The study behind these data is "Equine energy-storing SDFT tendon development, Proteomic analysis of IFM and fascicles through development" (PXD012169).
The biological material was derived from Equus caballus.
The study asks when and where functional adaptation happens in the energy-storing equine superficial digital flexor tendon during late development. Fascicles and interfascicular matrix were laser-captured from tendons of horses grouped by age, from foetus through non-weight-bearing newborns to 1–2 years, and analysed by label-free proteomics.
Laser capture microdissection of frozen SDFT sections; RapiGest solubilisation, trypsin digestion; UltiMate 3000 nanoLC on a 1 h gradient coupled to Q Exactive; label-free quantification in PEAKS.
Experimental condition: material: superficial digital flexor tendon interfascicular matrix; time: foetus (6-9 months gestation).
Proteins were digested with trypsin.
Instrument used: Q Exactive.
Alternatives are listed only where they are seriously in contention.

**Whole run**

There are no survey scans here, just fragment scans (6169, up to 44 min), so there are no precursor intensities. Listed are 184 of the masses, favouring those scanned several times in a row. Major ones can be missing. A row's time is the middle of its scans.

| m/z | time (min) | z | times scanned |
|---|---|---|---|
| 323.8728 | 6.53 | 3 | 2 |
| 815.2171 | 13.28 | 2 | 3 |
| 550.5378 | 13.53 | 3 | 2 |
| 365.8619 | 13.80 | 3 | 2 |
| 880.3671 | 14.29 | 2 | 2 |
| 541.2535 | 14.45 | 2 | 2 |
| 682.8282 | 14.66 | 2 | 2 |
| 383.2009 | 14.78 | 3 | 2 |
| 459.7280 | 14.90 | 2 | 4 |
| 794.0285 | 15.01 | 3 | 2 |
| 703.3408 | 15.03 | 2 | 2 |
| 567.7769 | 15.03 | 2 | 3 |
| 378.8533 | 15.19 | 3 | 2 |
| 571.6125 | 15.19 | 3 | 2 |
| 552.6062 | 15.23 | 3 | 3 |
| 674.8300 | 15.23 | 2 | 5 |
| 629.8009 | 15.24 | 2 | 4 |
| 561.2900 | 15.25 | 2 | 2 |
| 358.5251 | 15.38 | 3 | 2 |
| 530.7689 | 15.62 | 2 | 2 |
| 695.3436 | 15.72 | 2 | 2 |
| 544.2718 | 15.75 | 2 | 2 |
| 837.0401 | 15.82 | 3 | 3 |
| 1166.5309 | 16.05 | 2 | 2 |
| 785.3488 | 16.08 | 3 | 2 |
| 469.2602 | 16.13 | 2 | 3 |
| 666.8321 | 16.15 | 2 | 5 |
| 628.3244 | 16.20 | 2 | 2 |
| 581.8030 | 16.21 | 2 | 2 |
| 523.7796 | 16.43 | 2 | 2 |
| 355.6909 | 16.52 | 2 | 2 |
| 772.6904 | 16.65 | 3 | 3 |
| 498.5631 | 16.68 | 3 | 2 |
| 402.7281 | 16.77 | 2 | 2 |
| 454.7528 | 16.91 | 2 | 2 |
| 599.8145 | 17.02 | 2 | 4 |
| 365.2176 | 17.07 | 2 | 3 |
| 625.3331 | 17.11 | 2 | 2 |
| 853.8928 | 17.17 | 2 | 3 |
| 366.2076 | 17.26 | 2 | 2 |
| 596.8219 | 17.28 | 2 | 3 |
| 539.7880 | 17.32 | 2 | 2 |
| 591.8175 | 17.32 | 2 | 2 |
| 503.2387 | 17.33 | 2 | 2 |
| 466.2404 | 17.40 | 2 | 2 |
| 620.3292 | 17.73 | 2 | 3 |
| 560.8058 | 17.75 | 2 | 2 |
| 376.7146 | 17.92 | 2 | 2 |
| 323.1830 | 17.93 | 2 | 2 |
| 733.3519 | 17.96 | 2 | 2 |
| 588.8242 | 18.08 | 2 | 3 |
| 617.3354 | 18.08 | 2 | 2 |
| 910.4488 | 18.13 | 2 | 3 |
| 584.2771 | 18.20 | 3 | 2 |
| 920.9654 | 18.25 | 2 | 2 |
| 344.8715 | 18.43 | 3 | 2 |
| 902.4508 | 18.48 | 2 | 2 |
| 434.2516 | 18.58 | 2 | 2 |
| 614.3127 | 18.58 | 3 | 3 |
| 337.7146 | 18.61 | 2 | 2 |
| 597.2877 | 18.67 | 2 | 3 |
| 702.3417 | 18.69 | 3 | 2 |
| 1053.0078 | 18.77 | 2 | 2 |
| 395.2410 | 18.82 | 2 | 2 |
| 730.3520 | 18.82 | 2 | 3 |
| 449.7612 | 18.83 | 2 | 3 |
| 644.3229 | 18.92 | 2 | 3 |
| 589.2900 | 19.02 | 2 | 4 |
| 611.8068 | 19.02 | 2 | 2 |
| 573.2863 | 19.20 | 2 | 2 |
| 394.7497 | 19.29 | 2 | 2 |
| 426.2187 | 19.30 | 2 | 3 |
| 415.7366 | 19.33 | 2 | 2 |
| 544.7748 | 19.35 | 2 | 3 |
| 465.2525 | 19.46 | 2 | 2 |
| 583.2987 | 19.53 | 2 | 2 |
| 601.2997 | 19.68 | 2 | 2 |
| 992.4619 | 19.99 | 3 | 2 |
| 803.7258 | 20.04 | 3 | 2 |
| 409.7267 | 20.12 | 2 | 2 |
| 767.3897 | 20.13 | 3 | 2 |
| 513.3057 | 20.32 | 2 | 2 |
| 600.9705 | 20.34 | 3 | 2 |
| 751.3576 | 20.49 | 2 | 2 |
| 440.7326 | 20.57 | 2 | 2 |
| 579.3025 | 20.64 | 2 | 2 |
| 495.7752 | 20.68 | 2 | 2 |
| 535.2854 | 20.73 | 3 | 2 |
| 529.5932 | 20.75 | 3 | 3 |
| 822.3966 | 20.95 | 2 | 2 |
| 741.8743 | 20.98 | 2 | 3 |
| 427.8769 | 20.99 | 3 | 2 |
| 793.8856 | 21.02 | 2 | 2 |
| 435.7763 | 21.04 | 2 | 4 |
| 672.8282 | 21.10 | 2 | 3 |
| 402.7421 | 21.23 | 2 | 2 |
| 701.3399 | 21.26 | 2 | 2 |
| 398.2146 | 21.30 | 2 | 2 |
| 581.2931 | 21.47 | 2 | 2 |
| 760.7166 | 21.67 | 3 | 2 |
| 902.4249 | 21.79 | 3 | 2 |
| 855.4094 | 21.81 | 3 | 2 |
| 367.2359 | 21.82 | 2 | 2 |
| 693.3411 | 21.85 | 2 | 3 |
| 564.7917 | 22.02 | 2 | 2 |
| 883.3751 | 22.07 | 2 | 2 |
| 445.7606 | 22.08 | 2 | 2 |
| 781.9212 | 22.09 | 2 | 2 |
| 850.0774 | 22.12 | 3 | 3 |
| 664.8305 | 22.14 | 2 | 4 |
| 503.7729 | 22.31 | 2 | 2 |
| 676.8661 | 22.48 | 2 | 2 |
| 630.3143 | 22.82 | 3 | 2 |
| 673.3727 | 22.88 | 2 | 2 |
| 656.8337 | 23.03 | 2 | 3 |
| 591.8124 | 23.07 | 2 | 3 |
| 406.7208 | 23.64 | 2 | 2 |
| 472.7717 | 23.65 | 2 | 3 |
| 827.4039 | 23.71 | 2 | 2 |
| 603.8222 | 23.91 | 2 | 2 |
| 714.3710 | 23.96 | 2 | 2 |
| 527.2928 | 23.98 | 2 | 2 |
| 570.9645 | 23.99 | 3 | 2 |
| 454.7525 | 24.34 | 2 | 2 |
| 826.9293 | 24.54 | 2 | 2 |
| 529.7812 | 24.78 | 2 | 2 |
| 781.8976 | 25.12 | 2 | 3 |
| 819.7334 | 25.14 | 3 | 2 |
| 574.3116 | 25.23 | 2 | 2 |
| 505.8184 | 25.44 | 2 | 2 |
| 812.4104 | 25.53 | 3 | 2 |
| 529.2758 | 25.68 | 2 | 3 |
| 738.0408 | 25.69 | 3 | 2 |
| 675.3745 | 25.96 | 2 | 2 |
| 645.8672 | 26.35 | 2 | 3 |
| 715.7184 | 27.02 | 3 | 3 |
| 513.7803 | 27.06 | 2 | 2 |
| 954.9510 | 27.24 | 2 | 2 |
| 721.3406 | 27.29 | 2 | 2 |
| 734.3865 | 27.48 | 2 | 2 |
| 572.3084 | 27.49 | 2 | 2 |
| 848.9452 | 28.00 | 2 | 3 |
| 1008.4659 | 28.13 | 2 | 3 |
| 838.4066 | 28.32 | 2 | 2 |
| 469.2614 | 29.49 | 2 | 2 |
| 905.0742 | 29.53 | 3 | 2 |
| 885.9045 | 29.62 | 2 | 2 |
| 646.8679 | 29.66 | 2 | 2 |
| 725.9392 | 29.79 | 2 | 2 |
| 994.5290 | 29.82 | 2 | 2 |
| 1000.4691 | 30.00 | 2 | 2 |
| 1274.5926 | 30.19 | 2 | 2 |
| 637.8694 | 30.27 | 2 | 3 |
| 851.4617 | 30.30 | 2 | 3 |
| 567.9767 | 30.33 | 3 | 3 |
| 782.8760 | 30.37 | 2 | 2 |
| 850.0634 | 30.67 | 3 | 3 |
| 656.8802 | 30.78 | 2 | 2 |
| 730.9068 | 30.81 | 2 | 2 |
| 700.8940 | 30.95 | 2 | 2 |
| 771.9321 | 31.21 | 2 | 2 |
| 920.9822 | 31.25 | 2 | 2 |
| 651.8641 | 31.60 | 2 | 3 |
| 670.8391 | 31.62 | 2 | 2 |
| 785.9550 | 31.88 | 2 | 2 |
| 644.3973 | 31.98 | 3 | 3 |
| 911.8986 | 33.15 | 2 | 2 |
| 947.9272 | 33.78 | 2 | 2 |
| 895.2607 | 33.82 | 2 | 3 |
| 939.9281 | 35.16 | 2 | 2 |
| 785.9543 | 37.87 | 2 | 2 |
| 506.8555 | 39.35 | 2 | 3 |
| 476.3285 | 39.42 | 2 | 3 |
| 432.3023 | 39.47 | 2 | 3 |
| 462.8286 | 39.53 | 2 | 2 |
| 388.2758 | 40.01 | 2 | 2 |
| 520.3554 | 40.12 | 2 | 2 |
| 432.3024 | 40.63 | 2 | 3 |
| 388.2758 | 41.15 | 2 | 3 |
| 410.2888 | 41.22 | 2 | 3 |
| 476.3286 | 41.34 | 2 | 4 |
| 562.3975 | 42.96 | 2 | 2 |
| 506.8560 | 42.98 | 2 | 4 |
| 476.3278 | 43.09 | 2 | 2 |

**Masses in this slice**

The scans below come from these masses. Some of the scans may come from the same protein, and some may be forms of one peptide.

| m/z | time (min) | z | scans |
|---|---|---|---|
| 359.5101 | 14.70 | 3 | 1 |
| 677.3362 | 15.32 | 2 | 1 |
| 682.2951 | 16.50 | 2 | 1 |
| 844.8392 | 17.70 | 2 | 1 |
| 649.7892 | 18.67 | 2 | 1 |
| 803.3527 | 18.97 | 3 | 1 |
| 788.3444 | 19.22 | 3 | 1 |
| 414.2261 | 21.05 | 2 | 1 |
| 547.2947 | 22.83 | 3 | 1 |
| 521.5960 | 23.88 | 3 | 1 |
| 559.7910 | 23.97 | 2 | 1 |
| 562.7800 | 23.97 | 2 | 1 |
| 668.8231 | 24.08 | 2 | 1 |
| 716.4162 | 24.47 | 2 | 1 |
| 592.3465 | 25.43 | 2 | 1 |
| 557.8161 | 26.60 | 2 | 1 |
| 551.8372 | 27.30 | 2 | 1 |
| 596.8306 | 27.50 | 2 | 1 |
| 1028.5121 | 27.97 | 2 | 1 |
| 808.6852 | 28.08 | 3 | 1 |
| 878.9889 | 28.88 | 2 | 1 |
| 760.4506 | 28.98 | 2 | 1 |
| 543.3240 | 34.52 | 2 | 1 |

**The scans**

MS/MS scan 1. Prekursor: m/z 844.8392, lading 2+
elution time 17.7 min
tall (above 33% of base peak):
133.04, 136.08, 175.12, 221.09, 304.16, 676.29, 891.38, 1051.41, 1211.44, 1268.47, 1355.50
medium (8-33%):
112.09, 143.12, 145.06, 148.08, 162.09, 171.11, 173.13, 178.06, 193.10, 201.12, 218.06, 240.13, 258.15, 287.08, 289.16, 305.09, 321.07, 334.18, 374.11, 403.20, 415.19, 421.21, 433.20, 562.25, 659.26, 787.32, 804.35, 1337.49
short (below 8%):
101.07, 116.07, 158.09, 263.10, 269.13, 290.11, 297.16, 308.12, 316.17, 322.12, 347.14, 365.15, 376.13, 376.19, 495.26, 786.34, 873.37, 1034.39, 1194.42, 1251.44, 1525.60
Best hit: YGLSGC(+57.02)C(+57.02)SQNEEER
Confidence in the match: very high, 99%
Protein: Alpha-fetoprotein (AFP, P49066)
What each peak is: 101.07 is Q immonium; 112.09 is R-NH3 immonium; 133.04 is C(cam) immonium; 136.08 is Y immonium; 143.12 is internal-GL-CO; 145.06 is internal-SG; 158.09 is y1-NH3; 171.11 is internal-GL; 173.13 is internal-LS-CO; 175.12 is y1; 193.10 is a2; 201.12 is internal-LS; 218.06 is internal-GC(+57.02); 221.09 is b2; 240.13 is internal-GLS-H2O; 258.15 is internal-GLS; 287.08 is internal-SGC(+57.02)-H2O; 304.16 is y2; 305.09 is internal-SGC(+57.02); 316.17 is b3-H2O; 321.07 is internal-C(+57.02)C(+57.02); 334.18 is b3; 376.13 is internal-C(+57.02)SQ; 403.20 is b4-H2O; 415.19 is y3-H2O; 421.21 is b4; 433.20 is y3; 562.25 is y4; 659.26 is y5-NH3; 676.29 is y5; 786.34 is y6-H2O; 787.32 is y6-NH3; 804.35 is y6; 873.37 is y7-H2O; 891.38 is y7; 1034.39 is y8-NH3; 1051.41 is y8; 1194.42 is y9-NH3; 1211.44 is y9; 1251.44 is y10-NH3; 1268.47 is y10; 1337.49 is y11-H2O; 1355.50 is y11; 1525.60 is y13

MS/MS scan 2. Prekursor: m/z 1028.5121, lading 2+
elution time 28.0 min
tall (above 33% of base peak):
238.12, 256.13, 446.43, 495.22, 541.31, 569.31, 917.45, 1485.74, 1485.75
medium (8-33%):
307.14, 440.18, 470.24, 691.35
Best hit: DSPASIPPFQVPEPVTSC(+57.02)K
Confidence in the match: high, 90%
Protein: Alpha-fetoprotein (AFP, P49066)
What each peak is: 238.12 is internal-SPA-H2O; 256.13 is internal-SPA; 307.14 is y2; 440.18 is b5-H2O; 470.24 is internal-PPFQ; 495.22 is y4; 569.31 is internal-PPFQV; 691.35 is y6; 917.45 is y8; 1485.74 is y13

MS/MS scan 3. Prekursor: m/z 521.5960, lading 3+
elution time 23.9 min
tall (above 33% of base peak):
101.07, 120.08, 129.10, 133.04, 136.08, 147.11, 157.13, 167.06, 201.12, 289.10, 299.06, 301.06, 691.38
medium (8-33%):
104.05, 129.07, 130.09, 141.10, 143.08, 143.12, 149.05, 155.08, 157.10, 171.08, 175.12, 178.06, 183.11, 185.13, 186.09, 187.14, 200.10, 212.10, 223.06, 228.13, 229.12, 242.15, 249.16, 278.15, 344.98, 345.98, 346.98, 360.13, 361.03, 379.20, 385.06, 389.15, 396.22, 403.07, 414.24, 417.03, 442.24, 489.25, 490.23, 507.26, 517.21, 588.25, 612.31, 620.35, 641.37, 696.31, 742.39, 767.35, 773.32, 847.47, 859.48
Best hit: DLC(+57.02)QAQGVALQTMK
Confidence in the match: very high, 99%
Protein: Alpha-fetoprotein (AFP, P49066)
What each peak is: 101.07 is Q immonium; 104.05 is M immonium; 129.10 is y1-H2O; 130.09 is y1-NH3; 133.04 is C(cam) immonium; 147.11 is y1; 201.12 is a2; 228.13 is internal-GVA; 229.12 is b2; 278.15 is y2; 360.13 is internal-C(+57.02)QA; 379.20 is y3; 389.15 is b3; 414.24 is internal-ALQT; 489.25 is y4-H2O; 490.23 is y4-NH3; 507.26 is y4; 517.21 is b4; 588.25 is b5; 620.35 is y5; 691.38 is y6; 773.32 is b7; 847.47 is y8

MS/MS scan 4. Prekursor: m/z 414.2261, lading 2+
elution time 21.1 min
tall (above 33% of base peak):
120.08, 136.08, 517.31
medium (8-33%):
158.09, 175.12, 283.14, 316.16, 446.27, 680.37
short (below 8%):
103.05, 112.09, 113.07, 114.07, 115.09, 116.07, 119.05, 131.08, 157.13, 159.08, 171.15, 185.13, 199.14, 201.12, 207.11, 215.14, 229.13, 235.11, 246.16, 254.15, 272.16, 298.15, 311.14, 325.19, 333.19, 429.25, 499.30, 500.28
Best hit: FYALSAR
Confidence in the match: very high, 98%
Protein: Calreticulin (A0A9L0RBQ7)
What each peak is: 112.09 is R-NH3 immonium; 120.08 is F immonium; 131.08 is internal-SA-CO; 136.08 is Y immonium; 157.13 is internal-AL-CO; 158.09 is y1-NH3; 159.08 is internal-SA; 175.12 is y1; 185.13 is internal-AL; 201.12 is internal-LS; 207.11 is internal-YA-CO; 229.13 is y2-NH3; 235.11 is internal-YA; 246.16 is y2; 254.15 is internal-ALS-H2O; 272.16 is internal-ALS; 283.14 is a2; 311.14 is b2; 316.16 is y3-NH3; 333.19 is y3; 429.25 is y4-NH3; 446.27 is y4; 499.30 is y5-H2O; 500.28 is y5-NH3; 517.31 is y5; 680.37 is y6

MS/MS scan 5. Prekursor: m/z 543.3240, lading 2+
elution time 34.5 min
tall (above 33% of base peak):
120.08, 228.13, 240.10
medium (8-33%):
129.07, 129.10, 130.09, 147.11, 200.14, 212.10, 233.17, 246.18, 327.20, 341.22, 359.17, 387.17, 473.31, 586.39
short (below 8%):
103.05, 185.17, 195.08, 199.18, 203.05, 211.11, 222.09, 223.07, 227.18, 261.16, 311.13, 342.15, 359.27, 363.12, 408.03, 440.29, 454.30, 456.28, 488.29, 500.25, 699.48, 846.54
Best hit: (-17.03)-QQFLINLVK
Confidence in the match: very high, 99%
Protein: Alpha-fetoprotein (AFP, P49066)
What each peak is: 120.08 is F immonium; 129.10 is y1-H2O; 130.09 is y1-NH3; 147.11 is y1; 199.18 is internal-LI-CO; 200.14 is internal-IN-CO; 212.10 is a2; 222.09 is b2-H2O; 223.07 is b2-NH3; 227.18 is internal-LI; 228.13 is internal-IN; 233.17 is internal-FL-CO; 240.10 is b2; 246.18 is y2; 261.16 is internal-FL; 327.20 is internal-NLV; 341.22 is internal-LIN; 359.17 is a3; 359.27 is y3; 387.17 is b3; 440.29 is internal-INLV; 454.30 is internal-LINL; 456.28 is y4-NH3; 473.31 is y4; 488.29 is internal-FLIN; 500.25 is b4; 586.39 is y5; 699.48 is y6; 846.54 is y7

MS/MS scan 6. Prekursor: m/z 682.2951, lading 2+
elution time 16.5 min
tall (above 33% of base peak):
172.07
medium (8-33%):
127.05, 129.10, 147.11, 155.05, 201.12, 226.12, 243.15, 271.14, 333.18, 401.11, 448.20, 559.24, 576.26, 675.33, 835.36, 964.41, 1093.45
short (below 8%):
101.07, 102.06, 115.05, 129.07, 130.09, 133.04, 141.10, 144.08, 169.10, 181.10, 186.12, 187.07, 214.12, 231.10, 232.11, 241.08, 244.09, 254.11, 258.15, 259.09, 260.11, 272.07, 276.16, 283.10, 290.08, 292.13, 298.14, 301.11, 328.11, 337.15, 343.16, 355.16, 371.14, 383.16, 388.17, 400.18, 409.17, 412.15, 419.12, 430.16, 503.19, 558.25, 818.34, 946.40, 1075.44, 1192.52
Best hit: GNVEEC(+57.02)VQDGEK
Confidence in the match: very high, 99%
Protein: Alpha-fetoprotein (AFP, P49066)
What each peak is: 101.07 is Q immonium; 102.06 is E immonium; 129.10 is y1-H2O; 130.09 is y1-NH3; 133.04 is C(cam) immonium; 144.08 is a2; 147.11 is y1; 155.05 is b2-NH3; 172.07 is b2; 186.12 is internal-NV-CO; 187.07 is internal-GE; 214.12 is internal-NV; 231.10 is internal-EE-CO; 232.11 is internal-C(+57.02)V-CO; 241.08 is internal-EE-H2O; 243.15 is a3; 244.09 is internal-QD; 254.11 is b3-NH3; 258.15 is y2-H2O; 259.09 is internal-EE; 260.11 is internal-C(+57.02)V; 271.14 is b3; 272.07 is internal-EC(+57.02)-H2O; 276.16 is y2; 290.08 is internal-EC(+57.02); 301.11 is internal-QDG; 333.18 is y3; 343.16 is internal-NVE; 383.16 is b4-NH3; 388.17 is internal-C(+57.02)VQ; 400.18 is b4; 401.11 is internal-EEC(+57.02)-H2O; 419.12 is internal-EEC(+57.02); 430.16 is internal-QDGE; 448.20 is y4; 503.19 is internal-C(+57.02)VQD; 558.25 is y5-H2O; 559.24 is y5-NH3; 576.26 is y5; 675.33 is y6; 818.34 is y7-NH3; 835.36 is y7; 946.40 is y8-H2O; 964.41 is y8; 1075.44 is y9-H2O; 1093.45 is y9; 1192.52 is y10

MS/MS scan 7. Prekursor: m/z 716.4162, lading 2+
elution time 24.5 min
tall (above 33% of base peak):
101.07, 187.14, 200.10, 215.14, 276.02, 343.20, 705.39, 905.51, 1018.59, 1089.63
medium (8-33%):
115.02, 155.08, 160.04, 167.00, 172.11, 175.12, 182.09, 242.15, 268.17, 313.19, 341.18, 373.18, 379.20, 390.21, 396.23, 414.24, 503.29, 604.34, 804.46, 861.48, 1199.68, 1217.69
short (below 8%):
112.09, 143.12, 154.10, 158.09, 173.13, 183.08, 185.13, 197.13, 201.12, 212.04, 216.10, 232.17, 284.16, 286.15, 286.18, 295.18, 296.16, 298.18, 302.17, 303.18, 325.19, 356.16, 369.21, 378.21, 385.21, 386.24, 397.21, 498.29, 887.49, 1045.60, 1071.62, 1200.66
Best hit: TLQAITVTTLSQR
Confidence in the match: very high, 99%
Protein: Alpha-fetoprotein (AFP, P49066)
What each peak is: 101.07 is Q immonium; 112.09 is R-NH3 immonium; 158.09 is y1-NH3; 172.11 is internal-QA-CO; 173.13 is internal-TV-CO; 175.12 is y1; 185.13 is internal-AI; 187.14 is a2; 197.13 is b2-H2O; 200.10 is internal-QA; 201.12 is internal-TV; 215.14 is b2; 216.10 is internal-SQ; 242.15 is internal-LQ; 268.17 is internal-AIT-H2O; 284.16 is internal-TVT-H2O; 286.15 is y2-NH3; 286.18 is internal-AIT; 302.17 is internal-TVT; 303.18 is y2; 313.19 is internal-LQA; 325.19 is b3-H2O; 343.20 is b3; 373.18 is y3-NH3; 386.24 is a4; 390.21 is y3; 396.23 is b4-H2O; 397.21 is b4-NH3; 414.24 is b4; 503.29 is y4; 604.34 is y5; 705.39 is y6; 804.46 is y7; 887.49 is y8-H2O; 905.51 is y8; 1018.59 is y9; 1071.62 is y10-H2O; 1089.63 is y10; 1199.68 is y11-H2O; 1200.66 is y11-NH3; 1217.69 is y11

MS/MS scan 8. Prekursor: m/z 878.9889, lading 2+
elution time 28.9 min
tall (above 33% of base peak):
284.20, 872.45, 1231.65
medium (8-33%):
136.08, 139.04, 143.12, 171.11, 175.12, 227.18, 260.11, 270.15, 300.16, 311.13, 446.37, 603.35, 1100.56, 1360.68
Best hit: GLLIEPAANNYLLAER
Confidence in the match: high, 90%
Protein: Protein-glutamine gamma-glutamyltransferase 2 (TGM2, F7DA17)
What each peak is: 136.08 is Y immonium; 143.12 is a2; 171.11 is b2; 175.12 is y1; 227.18 is internal-LL; 284.20 is b3; 1231.65 is y11; 1360.68 is y12

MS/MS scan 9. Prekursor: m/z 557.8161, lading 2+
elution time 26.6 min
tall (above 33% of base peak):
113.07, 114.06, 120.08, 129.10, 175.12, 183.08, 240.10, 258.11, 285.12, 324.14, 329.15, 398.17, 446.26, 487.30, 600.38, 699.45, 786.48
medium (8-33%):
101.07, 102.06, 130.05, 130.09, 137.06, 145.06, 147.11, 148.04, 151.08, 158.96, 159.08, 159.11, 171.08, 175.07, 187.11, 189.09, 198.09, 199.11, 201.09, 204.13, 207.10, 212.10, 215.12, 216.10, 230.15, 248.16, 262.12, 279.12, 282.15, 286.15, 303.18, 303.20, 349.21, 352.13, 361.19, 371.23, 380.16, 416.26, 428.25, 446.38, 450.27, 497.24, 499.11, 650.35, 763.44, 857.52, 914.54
Best hit: (+42.01)-ASGASVLALQR
Confidence in the match: very high, 99%
Protein: Guanine nucleotide-binding protein subunit gamma (GNG10, F6S769)
What each peak is: 101.07 is Q immonium; 114.06 is b1; 145.06 is internal-SG; 159.08 is internal-AS; 159.11 is internal-SV-CO; 175.12 is y1; 183.08 is b2-H2O; 187.11 is internal-SV; 198.09 is internal-SGA-H2O; 201.09 is b2; 216.10 is internal-SGA; 240.10 is b3-H2O; 258.11 is b3; 286.15 is y2-NH3; 303.18 is y2; 329.15 is b4; 371.23 is internal-ASVL; 398.17 is b5-H2O; 416.26 is y3; 487.30 is y4; 497.24 is b6-H2O; 600.38 is y5; 699.45 is y6; 786.48 is y7; 857.52 is y8; 914.54 is y9

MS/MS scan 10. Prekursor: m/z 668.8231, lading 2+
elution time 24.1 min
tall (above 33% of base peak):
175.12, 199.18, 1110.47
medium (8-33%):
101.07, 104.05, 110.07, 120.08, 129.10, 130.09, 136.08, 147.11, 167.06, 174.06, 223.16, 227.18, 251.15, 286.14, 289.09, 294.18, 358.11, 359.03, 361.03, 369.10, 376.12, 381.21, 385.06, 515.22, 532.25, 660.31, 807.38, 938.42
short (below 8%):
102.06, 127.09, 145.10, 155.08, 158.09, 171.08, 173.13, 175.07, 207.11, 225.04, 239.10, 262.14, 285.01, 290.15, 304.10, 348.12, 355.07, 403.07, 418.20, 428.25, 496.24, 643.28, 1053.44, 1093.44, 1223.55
Best hit: IIGDMFQNQDR
Confidence in the match: very high, 99%
Protein: peptidylprolyl isomerase (FKBP10, A0A9L0T2S0)
What each peak is: 101.07 is Q immonium; 104.05 is M immonium; 120.08 is F immonium; 158.09 is y1-NH3; 175.12 is y1; 199.18 is a2; 227.18 is b2; 286.14 is internal-IGD; 290.15 is y2; 304.10 is internal-GDM; 381.21 is b4-H2O; 418.20 is y3; 515.22 is y4-NH3; 532.25 is y4; 643.28 is y5-NH3; 660.31 is y5; 807.38 is y6; 938.42 is y7; 1053.44 is y8; 1093.44 is y9-NH3; 1110.47 is y9; 1223.55 is y10

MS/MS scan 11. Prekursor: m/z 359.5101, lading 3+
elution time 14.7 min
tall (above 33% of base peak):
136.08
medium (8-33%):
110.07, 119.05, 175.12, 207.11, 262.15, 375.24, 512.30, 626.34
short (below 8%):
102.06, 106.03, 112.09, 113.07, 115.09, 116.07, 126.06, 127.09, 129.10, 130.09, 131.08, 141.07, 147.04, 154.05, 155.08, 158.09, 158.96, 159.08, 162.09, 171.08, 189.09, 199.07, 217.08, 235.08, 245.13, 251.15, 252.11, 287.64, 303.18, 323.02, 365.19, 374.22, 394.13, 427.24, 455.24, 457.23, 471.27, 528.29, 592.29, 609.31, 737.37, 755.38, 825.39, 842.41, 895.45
Best hit: YASENHLSR
Confidence in the match: very high, 99%
Protein: Transmembrane 4 L six family member 1 (TM4SF1, A0A3Q2HG69)
What each peak is: 102.06 is E immonium; 110.07 is H immonium; 112.09 is R-NH3 immonium; 131.08 is internal-AS-CO; 136.08 is Y immonium; 141.07 is internal-AS-H2O; 158.09 is y1-NH3; 159.08 is internal-AS; 175.12 is y1; 189.09 is internal-SE-CO; 199.07 is internal-SE-H2O; 207.11 is a2; 217.08 is internal-SE; 245.13 is y2-NH3; 251.15 is internal-HL; 252.11 is internal-NH; 262.15 is y2; 365.19 is internal-NHL; 375.24 is y3; 457.23 is y8^2+; 512.30 is y4; 609.31 is y5-NH3; 626.34 is y5; 737.37 is y6-H2O; 755.38 is y6; 825.39 is y7-NH3; 842.41 is y7; 895.45 is y8-H2O

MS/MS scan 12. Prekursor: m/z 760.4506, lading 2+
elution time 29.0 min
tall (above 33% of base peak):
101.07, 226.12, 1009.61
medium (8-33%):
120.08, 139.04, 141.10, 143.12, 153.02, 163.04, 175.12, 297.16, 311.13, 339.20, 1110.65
Best hit: APQLTPPELIALTR
Confidence in the match: high, 90%
Protein: Alpha-fetoprotein (AFP, P49066)
What each peak is: 101.07 is Q immonium; 141.10 is a2; 175.12 is y1; 226.12 is internal-PQ; 297.16 is b3; 339.20 is internal-PQL; 1009.61 is y9; 1110.65 is y10

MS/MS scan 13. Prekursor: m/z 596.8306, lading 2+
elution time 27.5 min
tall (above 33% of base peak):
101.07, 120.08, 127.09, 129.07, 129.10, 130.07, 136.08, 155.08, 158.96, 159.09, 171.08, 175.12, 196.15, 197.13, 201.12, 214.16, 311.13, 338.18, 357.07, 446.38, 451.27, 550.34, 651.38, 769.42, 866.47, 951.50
Best hit: QINWTVLYR
Confidence in the match: very high, 99%
Protein: Large ribosomal subunit protein eL24 (A0A9L0SQQ5)
What each peak is: 101.07 is a1; 136.08 is Y immonium; 159.09 is W immonium; 175.12 is y1; 214.16 is a2; 338.18 is y2; 451.27 is y3; 550.34 is y4; 651.38 is y5; 951.50 is y7

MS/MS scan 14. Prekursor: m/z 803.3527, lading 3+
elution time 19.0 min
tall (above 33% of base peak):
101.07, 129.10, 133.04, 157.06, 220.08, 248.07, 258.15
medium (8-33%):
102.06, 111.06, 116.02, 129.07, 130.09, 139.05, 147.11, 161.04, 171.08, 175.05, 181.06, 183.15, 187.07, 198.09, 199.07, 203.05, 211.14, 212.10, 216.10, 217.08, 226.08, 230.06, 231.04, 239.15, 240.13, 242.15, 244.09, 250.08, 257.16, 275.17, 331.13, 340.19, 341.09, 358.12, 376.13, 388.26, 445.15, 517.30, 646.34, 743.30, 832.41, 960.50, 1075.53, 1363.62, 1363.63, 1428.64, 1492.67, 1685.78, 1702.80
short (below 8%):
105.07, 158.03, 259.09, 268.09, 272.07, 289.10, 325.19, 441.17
Best hit: C(+57.02)SQSENPLEC(+57.02)QDKGEEELQK
Confidence in the match: very high, 99%
Protein: Alpha-fetoprotein (AFP, P49066)
What each peak is: 101.07 is Q immonium; 102.06 is E immonium; 129.10 is y1-H2O; 130.09 is y1-NH3; 133.04 is a1; 147.11 is y1; 183.15 is internal-PL-CO; 187.07 is internal-GE; 198.09 is internal-SQ-H2O; 199.07 is internal-SE-H2O; 211.14 is internal-PL; 212.10 is internal-NP; 216.10 is internal-SQ; 217.08 is internal-SE; 220.08 is a2; 226.08 is internal-EN-H2O; 230.06 is b2-H2O; 242.15 is internal-LQ; 244.09 is internal-EN; 248.07 is b2; 257.16 is y2-H2O; 258.15 is y2-NH3; 259.09 is internal-EE; 275.17 is y2; 289.10 is internal-C(+57.02)Q; 325.19 is internal-NPL; 331.13 is internal-SEN; 340.19 is internal-PLE; 358.12 is b3-H2O; 376.13 is b3; 388.26 is y3; 445.15 is b4-H2O; 517.30 is y4; 646.34 is y5; 743.30 is internal-PLEC(+57.02)QD; 832.41 is y7; 960.50 is y8; 1075.53 is y9; 1363.62 is y11; 1492.67 is y12; 1685.78 is y14-NH3; 1702.80 is y14

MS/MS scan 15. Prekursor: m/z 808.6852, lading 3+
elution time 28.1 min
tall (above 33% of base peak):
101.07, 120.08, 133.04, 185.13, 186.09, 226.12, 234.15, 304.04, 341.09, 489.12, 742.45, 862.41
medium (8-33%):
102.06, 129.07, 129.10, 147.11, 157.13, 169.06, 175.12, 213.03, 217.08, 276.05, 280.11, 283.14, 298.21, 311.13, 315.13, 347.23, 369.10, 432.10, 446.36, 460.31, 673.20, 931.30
Best hit: C(+39.99)C(+57.02)QGQGQEVC(+57.02)FSEEGPQLISK
Confidence in the match: low, 40%
Protein: Alpha-fetoprotein (AFP, P49066), if the peptide is right
What each peak is: 101.07 is Q immonium; 102.06 is E immonium; 120.08 is F immonium; 129.10 is y1-H2O; 133.04 is C(cam) immonium; 147.11 is y1; 186.09 is internal-QG; 217.08 is internal-SE; 226.12 is internal-PQ; 234.15 is y2; 276.05 is a2; 283.14 is internal-GPQ; 304.04 is b2; 315.13 is internal-GQE; 347.23 is y3; 432.10 is b3; 460.31 is y4; 489.12 is b4; 742.45 is y7; 931.30 is b8

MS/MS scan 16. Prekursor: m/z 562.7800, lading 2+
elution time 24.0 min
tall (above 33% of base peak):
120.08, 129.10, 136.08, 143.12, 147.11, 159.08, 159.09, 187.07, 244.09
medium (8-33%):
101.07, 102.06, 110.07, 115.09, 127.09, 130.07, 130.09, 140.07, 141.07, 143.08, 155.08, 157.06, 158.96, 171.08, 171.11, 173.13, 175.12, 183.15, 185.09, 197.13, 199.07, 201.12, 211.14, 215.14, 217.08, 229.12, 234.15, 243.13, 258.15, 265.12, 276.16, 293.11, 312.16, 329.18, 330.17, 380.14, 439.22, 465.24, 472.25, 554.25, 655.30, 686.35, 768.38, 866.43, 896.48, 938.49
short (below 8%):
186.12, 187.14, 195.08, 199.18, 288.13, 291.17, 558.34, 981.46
Best hit: DAGLLTDYEK
Confidence in the match: very high, 99%
Protein: A-kinase anchoring protein 12 (AKAP12, A0A3Q2H659)
What each peak is: 102.06 is E immonium; 129.10 is y1-H2O; 130.09 is y1-NH3; 136.08 is Y immonium; 143.12 is internal-GL-CO; 147.11 is y1; 159.08 is a2; 171.11 is internal-GL; 187.07 is b2; 187.14 is internal-LT-CO; 197.13 is internal-LT-H2O; 199.07 is internal-TD-H2O; 215.14 is internal-LT; 217.08 is internal-TD; 244.09 is b3; 258.15 is y2-H2O; 265.12 is internal-YE-CO; 276.16 is y2; 293.11 is internal-YE; 312.16 is internal-LTD-H2O; 330.17 is internal-LTD; 380.14 is internal-TDY; 439.22 is y3; 554.25 is y4; 655.30 is y5; 768.38 is y6; 938.49 is y8

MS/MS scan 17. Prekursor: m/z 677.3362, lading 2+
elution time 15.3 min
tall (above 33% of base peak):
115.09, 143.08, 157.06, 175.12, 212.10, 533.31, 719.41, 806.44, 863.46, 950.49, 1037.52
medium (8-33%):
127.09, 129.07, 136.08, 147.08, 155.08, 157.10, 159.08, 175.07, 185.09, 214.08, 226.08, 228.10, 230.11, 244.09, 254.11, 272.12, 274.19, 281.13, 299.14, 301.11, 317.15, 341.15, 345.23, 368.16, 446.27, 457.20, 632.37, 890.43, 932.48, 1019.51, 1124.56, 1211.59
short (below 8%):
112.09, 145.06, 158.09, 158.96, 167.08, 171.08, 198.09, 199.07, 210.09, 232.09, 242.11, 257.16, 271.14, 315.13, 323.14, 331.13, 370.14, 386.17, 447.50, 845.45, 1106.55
Best hit: AASSSSGSSVSTAVR
Confidence in the match: very high, 99%
Protein: Lamin-B2 (LMNB2, F7ALF9)
What each peak is: 112.09 is R-NH3 immonium; 115.09 is a2; 143.08 is b2; 145.06 is internal-SG; 147.08 is internal-SS-CO; 157.06 is internal-SS-H2O; 158.09 is y1-NH3; 159.08 is internal-AS; 175.07 is internal-SS; 175.12 is y1; 212.10 is b3-H2O; 214.08 is internal-SSG-H2O; 230.11 is b3; 232.09 is internal-SSG; 257.16 is y2-NH3; 274.19 is y2; 299.14 is b4-H2O; 317.15 is b4; 345.23 is y3; 386.17 is b5-H2O; 446.27 is y4; 533.31 is y5; 632.37 is y6; 719.41 is y7; 806.44 is y8; 845.45 is y9-H2O; 863.46 is y9; 932.48 is y10-H2O; 950.49 is y10; 1019.51 is y11-H2O; 1037.52 is y11; 1106.55 is y12-H2O; 1124.56 is y12; 1211.59 is y13

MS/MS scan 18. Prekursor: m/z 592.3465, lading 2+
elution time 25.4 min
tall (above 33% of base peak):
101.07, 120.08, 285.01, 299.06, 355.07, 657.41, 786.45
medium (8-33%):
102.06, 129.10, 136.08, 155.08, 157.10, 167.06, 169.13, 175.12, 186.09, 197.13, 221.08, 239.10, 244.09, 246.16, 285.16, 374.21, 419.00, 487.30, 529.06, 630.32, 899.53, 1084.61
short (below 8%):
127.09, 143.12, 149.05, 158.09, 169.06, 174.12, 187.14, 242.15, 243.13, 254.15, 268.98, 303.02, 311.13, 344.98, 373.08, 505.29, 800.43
Best hit: VGQLEGLLQAR
Confidence in the match: very high, 99%
Protein: EMILIN-1 (EMILIN1, A0A9L0SFM0)
What each peak is: 101.07 is Q immonium; 102.06 is E immonium; 129.10 is a2; 157.10 is b2; 158.09 is y1-NH3; 175.12 is y1; 246.16 is y2; 285.16 is b3; 374.21 is y3; 487.30 is y4; 505.29 is y9-H2O^2+; 657.41 is y6; 786.45 is y7; 899.53 is y8; 1084.61 is y10

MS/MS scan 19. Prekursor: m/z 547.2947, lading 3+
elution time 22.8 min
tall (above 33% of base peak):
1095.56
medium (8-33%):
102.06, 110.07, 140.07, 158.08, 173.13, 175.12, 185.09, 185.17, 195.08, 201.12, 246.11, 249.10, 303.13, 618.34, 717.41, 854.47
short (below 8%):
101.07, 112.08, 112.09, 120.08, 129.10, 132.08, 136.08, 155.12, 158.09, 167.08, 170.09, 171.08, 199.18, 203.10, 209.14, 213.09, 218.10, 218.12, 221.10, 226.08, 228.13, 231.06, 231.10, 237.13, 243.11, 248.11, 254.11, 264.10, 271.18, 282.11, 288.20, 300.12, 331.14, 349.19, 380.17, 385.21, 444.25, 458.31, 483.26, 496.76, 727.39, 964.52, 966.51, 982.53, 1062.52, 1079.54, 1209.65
Best hit: ETSLLNQHVC(+57.02)AVIR
Confidence in the match: very high, 99%
Protein: Alpha-fetoprotein (AFP, P49066)
What each peak is: 101.07 is Q immonium; 102.06 is a1; 110.07 is H immonium; 112.09 is R-NH3 immonium; 158.09 is y1-NH3; 175.12 is y1; 203.10 is a2; 213.09 is b2-H2O; 231.10 is b2; 271.18 is y2-NH3; 288.20 is y2; 300.12 is b3-H2O; 331.14 is internal-VC(+57.02)A; 380.17 is internal-NQH; 458.31 is y4; 483.26 is y8-NH3^2+; 618.34 is y5; 717.41 is y6; 854.47 is y7; 982.53 is y8; 1079.54 is y9-NH3; 1209.65 is y10

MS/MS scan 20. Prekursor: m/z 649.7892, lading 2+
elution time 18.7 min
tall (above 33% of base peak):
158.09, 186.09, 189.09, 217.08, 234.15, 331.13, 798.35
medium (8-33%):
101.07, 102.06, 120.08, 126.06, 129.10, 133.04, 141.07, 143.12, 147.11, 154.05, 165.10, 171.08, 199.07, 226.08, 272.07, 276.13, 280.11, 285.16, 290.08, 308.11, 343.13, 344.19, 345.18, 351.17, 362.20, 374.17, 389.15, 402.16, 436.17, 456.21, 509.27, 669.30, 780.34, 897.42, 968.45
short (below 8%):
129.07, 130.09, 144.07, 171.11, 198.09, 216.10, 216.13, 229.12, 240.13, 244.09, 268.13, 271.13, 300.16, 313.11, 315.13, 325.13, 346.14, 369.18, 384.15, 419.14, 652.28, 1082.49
Best hit: SENAVEC(+57.02)FQSK
Confidence in the match: very high, 99%
Protein: Alpha-fetoprotein (AFP, P49066)
What each peak is: 101.07 is Q immonium; 102.06 is E immonium; 120.08 is F immonium; 129.10 is y1-H2O; 130.09 is y1-NH3; 133.04 is C(cam) immonium; 143.12 is internal-AV-CO; 147.11 is y1; 158.09 is internal-NA-CO; 171.11 is internal-AV; 186.09 is internal-NA; 189.09 is a2; 198.09 is internal-QS-H2O; 199.07 is b2-H2O; 216.10 is internal-QS; 216.13 is y2-H2O; 217.08 is b2; 226.08 is internal-EN-H2O; 229.12 is internal-VE; 234.15 is y2; 244.09 is internal-EN; 272.07 is internal-EC(+57.02)-H2O; 276.13 is internal-FQ; 280.11 is internal-C(+57.02)F-CO; 285.16 is internal-NAV; 290.08 is internal-EC(+57.02); 300.16 is internal-AVE; 308.11 is internal-C(+57.02)F; 313.11 is b3-H2O; 315.13 is internal-ENA; 331.13 is b3; 344.19 is y3-H2O; 345.18 is y3-NH3; 362.20 is y3; 374.17 is a4; 384.15 is b4-H2O; 389.15 is internal-VEC(+57.02); 402.16 is b4; 436.17 is internal-C(+57.02)FQ; 509.27 is y4; 652.28 is y5-NH3; 669.30 is y5; 780.34 is y6-H2O; 798.35 is y6; 897.42 is y7; 968.45 is y8; 1082.49 is y9

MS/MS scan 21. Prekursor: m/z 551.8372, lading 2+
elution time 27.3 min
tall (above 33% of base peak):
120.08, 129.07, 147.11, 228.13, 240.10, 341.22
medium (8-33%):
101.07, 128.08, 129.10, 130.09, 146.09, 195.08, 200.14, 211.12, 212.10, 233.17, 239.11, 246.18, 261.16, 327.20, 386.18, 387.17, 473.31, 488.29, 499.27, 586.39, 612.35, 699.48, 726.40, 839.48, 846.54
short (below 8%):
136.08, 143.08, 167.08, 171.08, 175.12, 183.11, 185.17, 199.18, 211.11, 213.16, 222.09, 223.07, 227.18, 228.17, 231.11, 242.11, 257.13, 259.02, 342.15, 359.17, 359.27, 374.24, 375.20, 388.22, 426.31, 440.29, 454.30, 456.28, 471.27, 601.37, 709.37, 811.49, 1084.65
Relative to scan 5, the neutral mass is about 17.03 Da heavier. Shared peaks include scan 5's y1, y2, y3, y4, y5, y6 and y7. Moved by the same mass: that scan's b2 to 257.13.
Best hit: QQFLINLVK
Confidence in the match: very high, 99%
Protein: Alpha-fetoprotein (AFP, P49066)
What each peak is: 101.07 is a1; 120.08 is F immonium; 129.10 is y1-H2O; 130.09 is y1-NH3; 147.11 is y1; 185.17 is internal-LV-CO; 199.18 is internal-LI-CO; 200.14 is internal-IN-CO; 213.16 is internal-LV; 227.18 is internal-LI; 228.13 is internal-IN; 228.17 is y2-H2O; 233.17 is internal-FL-CO; 239.11 is b2-H2O; 240.10 is b2-NH3; 246.18 is y2; 257.13 is b2; 261.16 is internal-FL; 327.20 is internal-NLV; 341.22 is internal-LIN; 359.27 is y3; 374.24 is internal-FLI; 386.18 is b3-H2O; 387.17 is b3-NH3; 440.29 is internal-INLV; 454.30 is internal-LINL; 456.28 is y4-NH3; 473.31 is y4; 488.29 is internal-FLIN; 499.27 is b4-H2O; 586.39 is y5; 612.35 is b5-H2O; 699.48 is y6; 726.40 is b6-H2O; 839.48 is b7-H2O; 846.54 is y7

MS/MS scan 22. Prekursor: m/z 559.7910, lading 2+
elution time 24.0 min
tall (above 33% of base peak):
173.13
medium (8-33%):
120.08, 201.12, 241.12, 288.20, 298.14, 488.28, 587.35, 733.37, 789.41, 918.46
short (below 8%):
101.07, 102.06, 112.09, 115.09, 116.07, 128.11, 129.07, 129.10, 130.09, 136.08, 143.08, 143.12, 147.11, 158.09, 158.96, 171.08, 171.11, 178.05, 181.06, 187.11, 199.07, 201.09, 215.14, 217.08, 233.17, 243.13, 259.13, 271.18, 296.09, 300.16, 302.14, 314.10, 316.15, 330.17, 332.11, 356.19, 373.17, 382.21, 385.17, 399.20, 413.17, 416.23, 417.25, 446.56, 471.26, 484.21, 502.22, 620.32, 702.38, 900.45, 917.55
Best hit: SLESDVAELR
Confidence in the match: very high, 99%
Protein: Lamin-B2 (LMNB2, F7ALF9)
What each peak is: 102.06 is E immonium; 112.09 is R-NH3 immonium; 143.12 is internal-VA-CO; 158.09 is y1-NH3; 171.11 is internal-VA; 173.13 is a2; 199.07 is internal-ES-H2O; 201.09 is internal-AE; 201.12 is b2; 215.14 is internal-LE-CO; 217.08 is internal-ES; 243.13 is internal-LE; 271.18 is y2-NH3; 288.20 is y2; 300.16 is internal-VAE; 302.14 is internal-SDV; 314.10 is internal-ESD-H2O; 330.17 is b3; 332.11 is internal-ESD; 373.17 is internal-SDVA; 417.25 is y3; 471.26 is y4-NH3; 488.28 is y4; 587.35 is y5; 702.38 is y6; 789.41 is y7; 900.45 is y8-H2O; 918.46 is y8

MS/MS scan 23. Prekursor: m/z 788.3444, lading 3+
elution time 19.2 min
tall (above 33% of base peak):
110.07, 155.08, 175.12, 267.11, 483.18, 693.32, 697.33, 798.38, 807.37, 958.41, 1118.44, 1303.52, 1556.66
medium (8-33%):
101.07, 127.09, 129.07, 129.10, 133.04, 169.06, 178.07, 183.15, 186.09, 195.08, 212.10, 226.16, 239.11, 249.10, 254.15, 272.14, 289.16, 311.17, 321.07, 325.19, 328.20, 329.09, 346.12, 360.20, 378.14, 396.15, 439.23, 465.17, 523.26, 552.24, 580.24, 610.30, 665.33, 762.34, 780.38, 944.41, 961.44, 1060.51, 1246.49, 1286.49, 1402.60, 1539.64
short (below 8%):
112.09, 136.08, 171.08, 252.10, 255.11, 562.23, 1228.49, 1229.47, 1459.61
Best hit: HEESPINPGVGQC(+57.02)C(+57.02)TSSYANR
Confidence in the match: very high, 99%
Protein: Alpha-fetoprotein (AFP, P49066)
What each peak is: 101.07 is Q immonium; 110.07 is H immonium; 112.09 is R-NH3 immonium; 127.09 is internal-PG-CO; 133.04 is C(cam) immonium; 136.08 is Y immonium; 155.08 is internal-PG; 175.12 is y1; 186.09 is internal-GQ; 212.10 is internal-NP; 239.11 is a2; 249.10 is b2-H2O; 254.15 is internal-PGV; 267.11 is b2; 272.14 is y2-NH3; 289.16 is y2; 311.17 is internal-PGVG; 321.07 is internal-C(+57.02)C(+57.02); 325.19 is internal-PIN; 346.12 is internal-GQC(+57.02); 360.20 is y3; 378.14 is b3-H2O; 396.15 is b3; 439.23 is internal-PGVGQ; 465.17 is b4-H2O; 483.18 is b4; 523.26 is y4; 552.24 is a5; 562.23 is b5-H2O; 580.24 is b5; 610.30 is y5; 665.33 is a6; 693.32 is b6; 697.33 is y6; 798.38 is y7; 807.37 is b7; 944.41 is b9-NH3; 958.41 is y8; 961.44 is b9; 1060.51 is b10; 1118.44 is y9; 1228.49 is y10-H2O; 1229.47 is y10-NH3; 1246.49 is y10; 1286.49 is y11-NH3; 1303.52 is y11; 1402.60 is y12; 1459.61 is y13; 1539.64 is y14-NH3; 1556.66 is y14

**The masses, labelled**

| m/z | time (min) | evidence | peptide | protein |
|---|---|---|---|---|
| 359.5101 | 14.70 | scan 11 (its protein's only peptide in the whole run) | YASENHLSR | TM4SF1 (rests on one peptide) |
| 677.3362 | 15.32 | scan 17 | AASSSSGSSVSTAVR | LMNB2 |
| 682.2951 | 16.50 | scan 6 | GNVEEC(+57.02)VQDGEK | AFP |
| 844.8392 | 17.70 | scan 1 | YGLSGC(+57.02)C(+57.02)SQNEEER | AFP |
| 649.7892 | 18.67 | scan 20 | SENAVEC(+57.02)FQSK | AFP |
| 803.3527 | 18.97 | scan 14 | C(+57.02)SQSENPLEC(+57.02)QDKGEEELQK | AFP |
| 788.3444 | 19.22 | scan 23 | HEESPINPGVGQC(+57.02)C(+57.02)TSSYANR | AFP |
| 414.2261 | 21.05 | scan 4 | FYALSAR | Calreticulin (A0A9L0RBQ7) |
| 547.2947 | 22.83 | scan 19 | ETSLLNQHVC(+57.02)AVIR | AFP |
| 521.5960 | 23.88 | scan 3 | DLC(+57.02)QAQGVALQTMK | AFP |
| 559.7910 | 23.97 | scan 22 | SLESDVAELR | LMNB2 |
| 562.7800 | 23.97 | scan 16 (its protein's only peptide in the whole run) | DAGLLTDYEK | AKAP12 (rests on one peptide) |
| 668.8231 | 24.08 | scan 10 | IIGDMFQNQDR | FKBP10 |
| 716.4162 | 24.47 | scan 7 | TLQAITVTTLSQR | AFP |
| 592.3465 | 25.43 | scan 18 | VGQLEGLLQAR | EMILIN1 |
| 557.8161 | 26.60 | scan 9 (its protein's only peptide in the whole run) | (+42.01)-ASGASVLALQR | GNG10 (rests on one peptide) |
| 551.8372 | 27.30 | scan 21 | QQFLINLVK | AFP |
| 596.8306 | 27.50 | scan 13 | QINWTVLYR | Large ribosomal subunit protein eL24 (A0A9L0SQQ5) |
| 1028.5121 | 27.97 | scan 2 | DSPASIPPFQVPEPVTSC(+57.02)K | AFP |
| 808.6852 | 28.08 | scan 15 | C(+39.99)C(+57.02)QGQGQEVC(+57.02)FSEEGPQLISK (only a guess) | AFP, if the peptide is right |
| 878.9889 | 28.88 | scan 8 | GLLIEPAANNYLLAER | TGM2 |
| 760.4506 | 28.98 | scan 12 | APQLTPPELIALTR | AFP |
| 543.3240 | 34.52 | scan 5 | (-17.03)-QQFLINLVK | AFP |

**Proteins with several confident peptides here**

- Scans 1, 2, 3, 5, 6, 7, 12, 14, 19, 20, 21 and 23: 11 peptides of Alpha-fetoprotein (AFP, P49066). These scans cover residues 108-121, 131-149, 195-205, 215-228, 234-246, 272-283, 384-403, 439-452, 488-508 and 536-558 of its 609 residues. Scan 15 may belong here too.
- Scans 17 and 22: 2 peptides of Lamin-B2 (LMNB2, F7ALF9). These scans cover residues 171-180 and 416-430 of its 690 residues.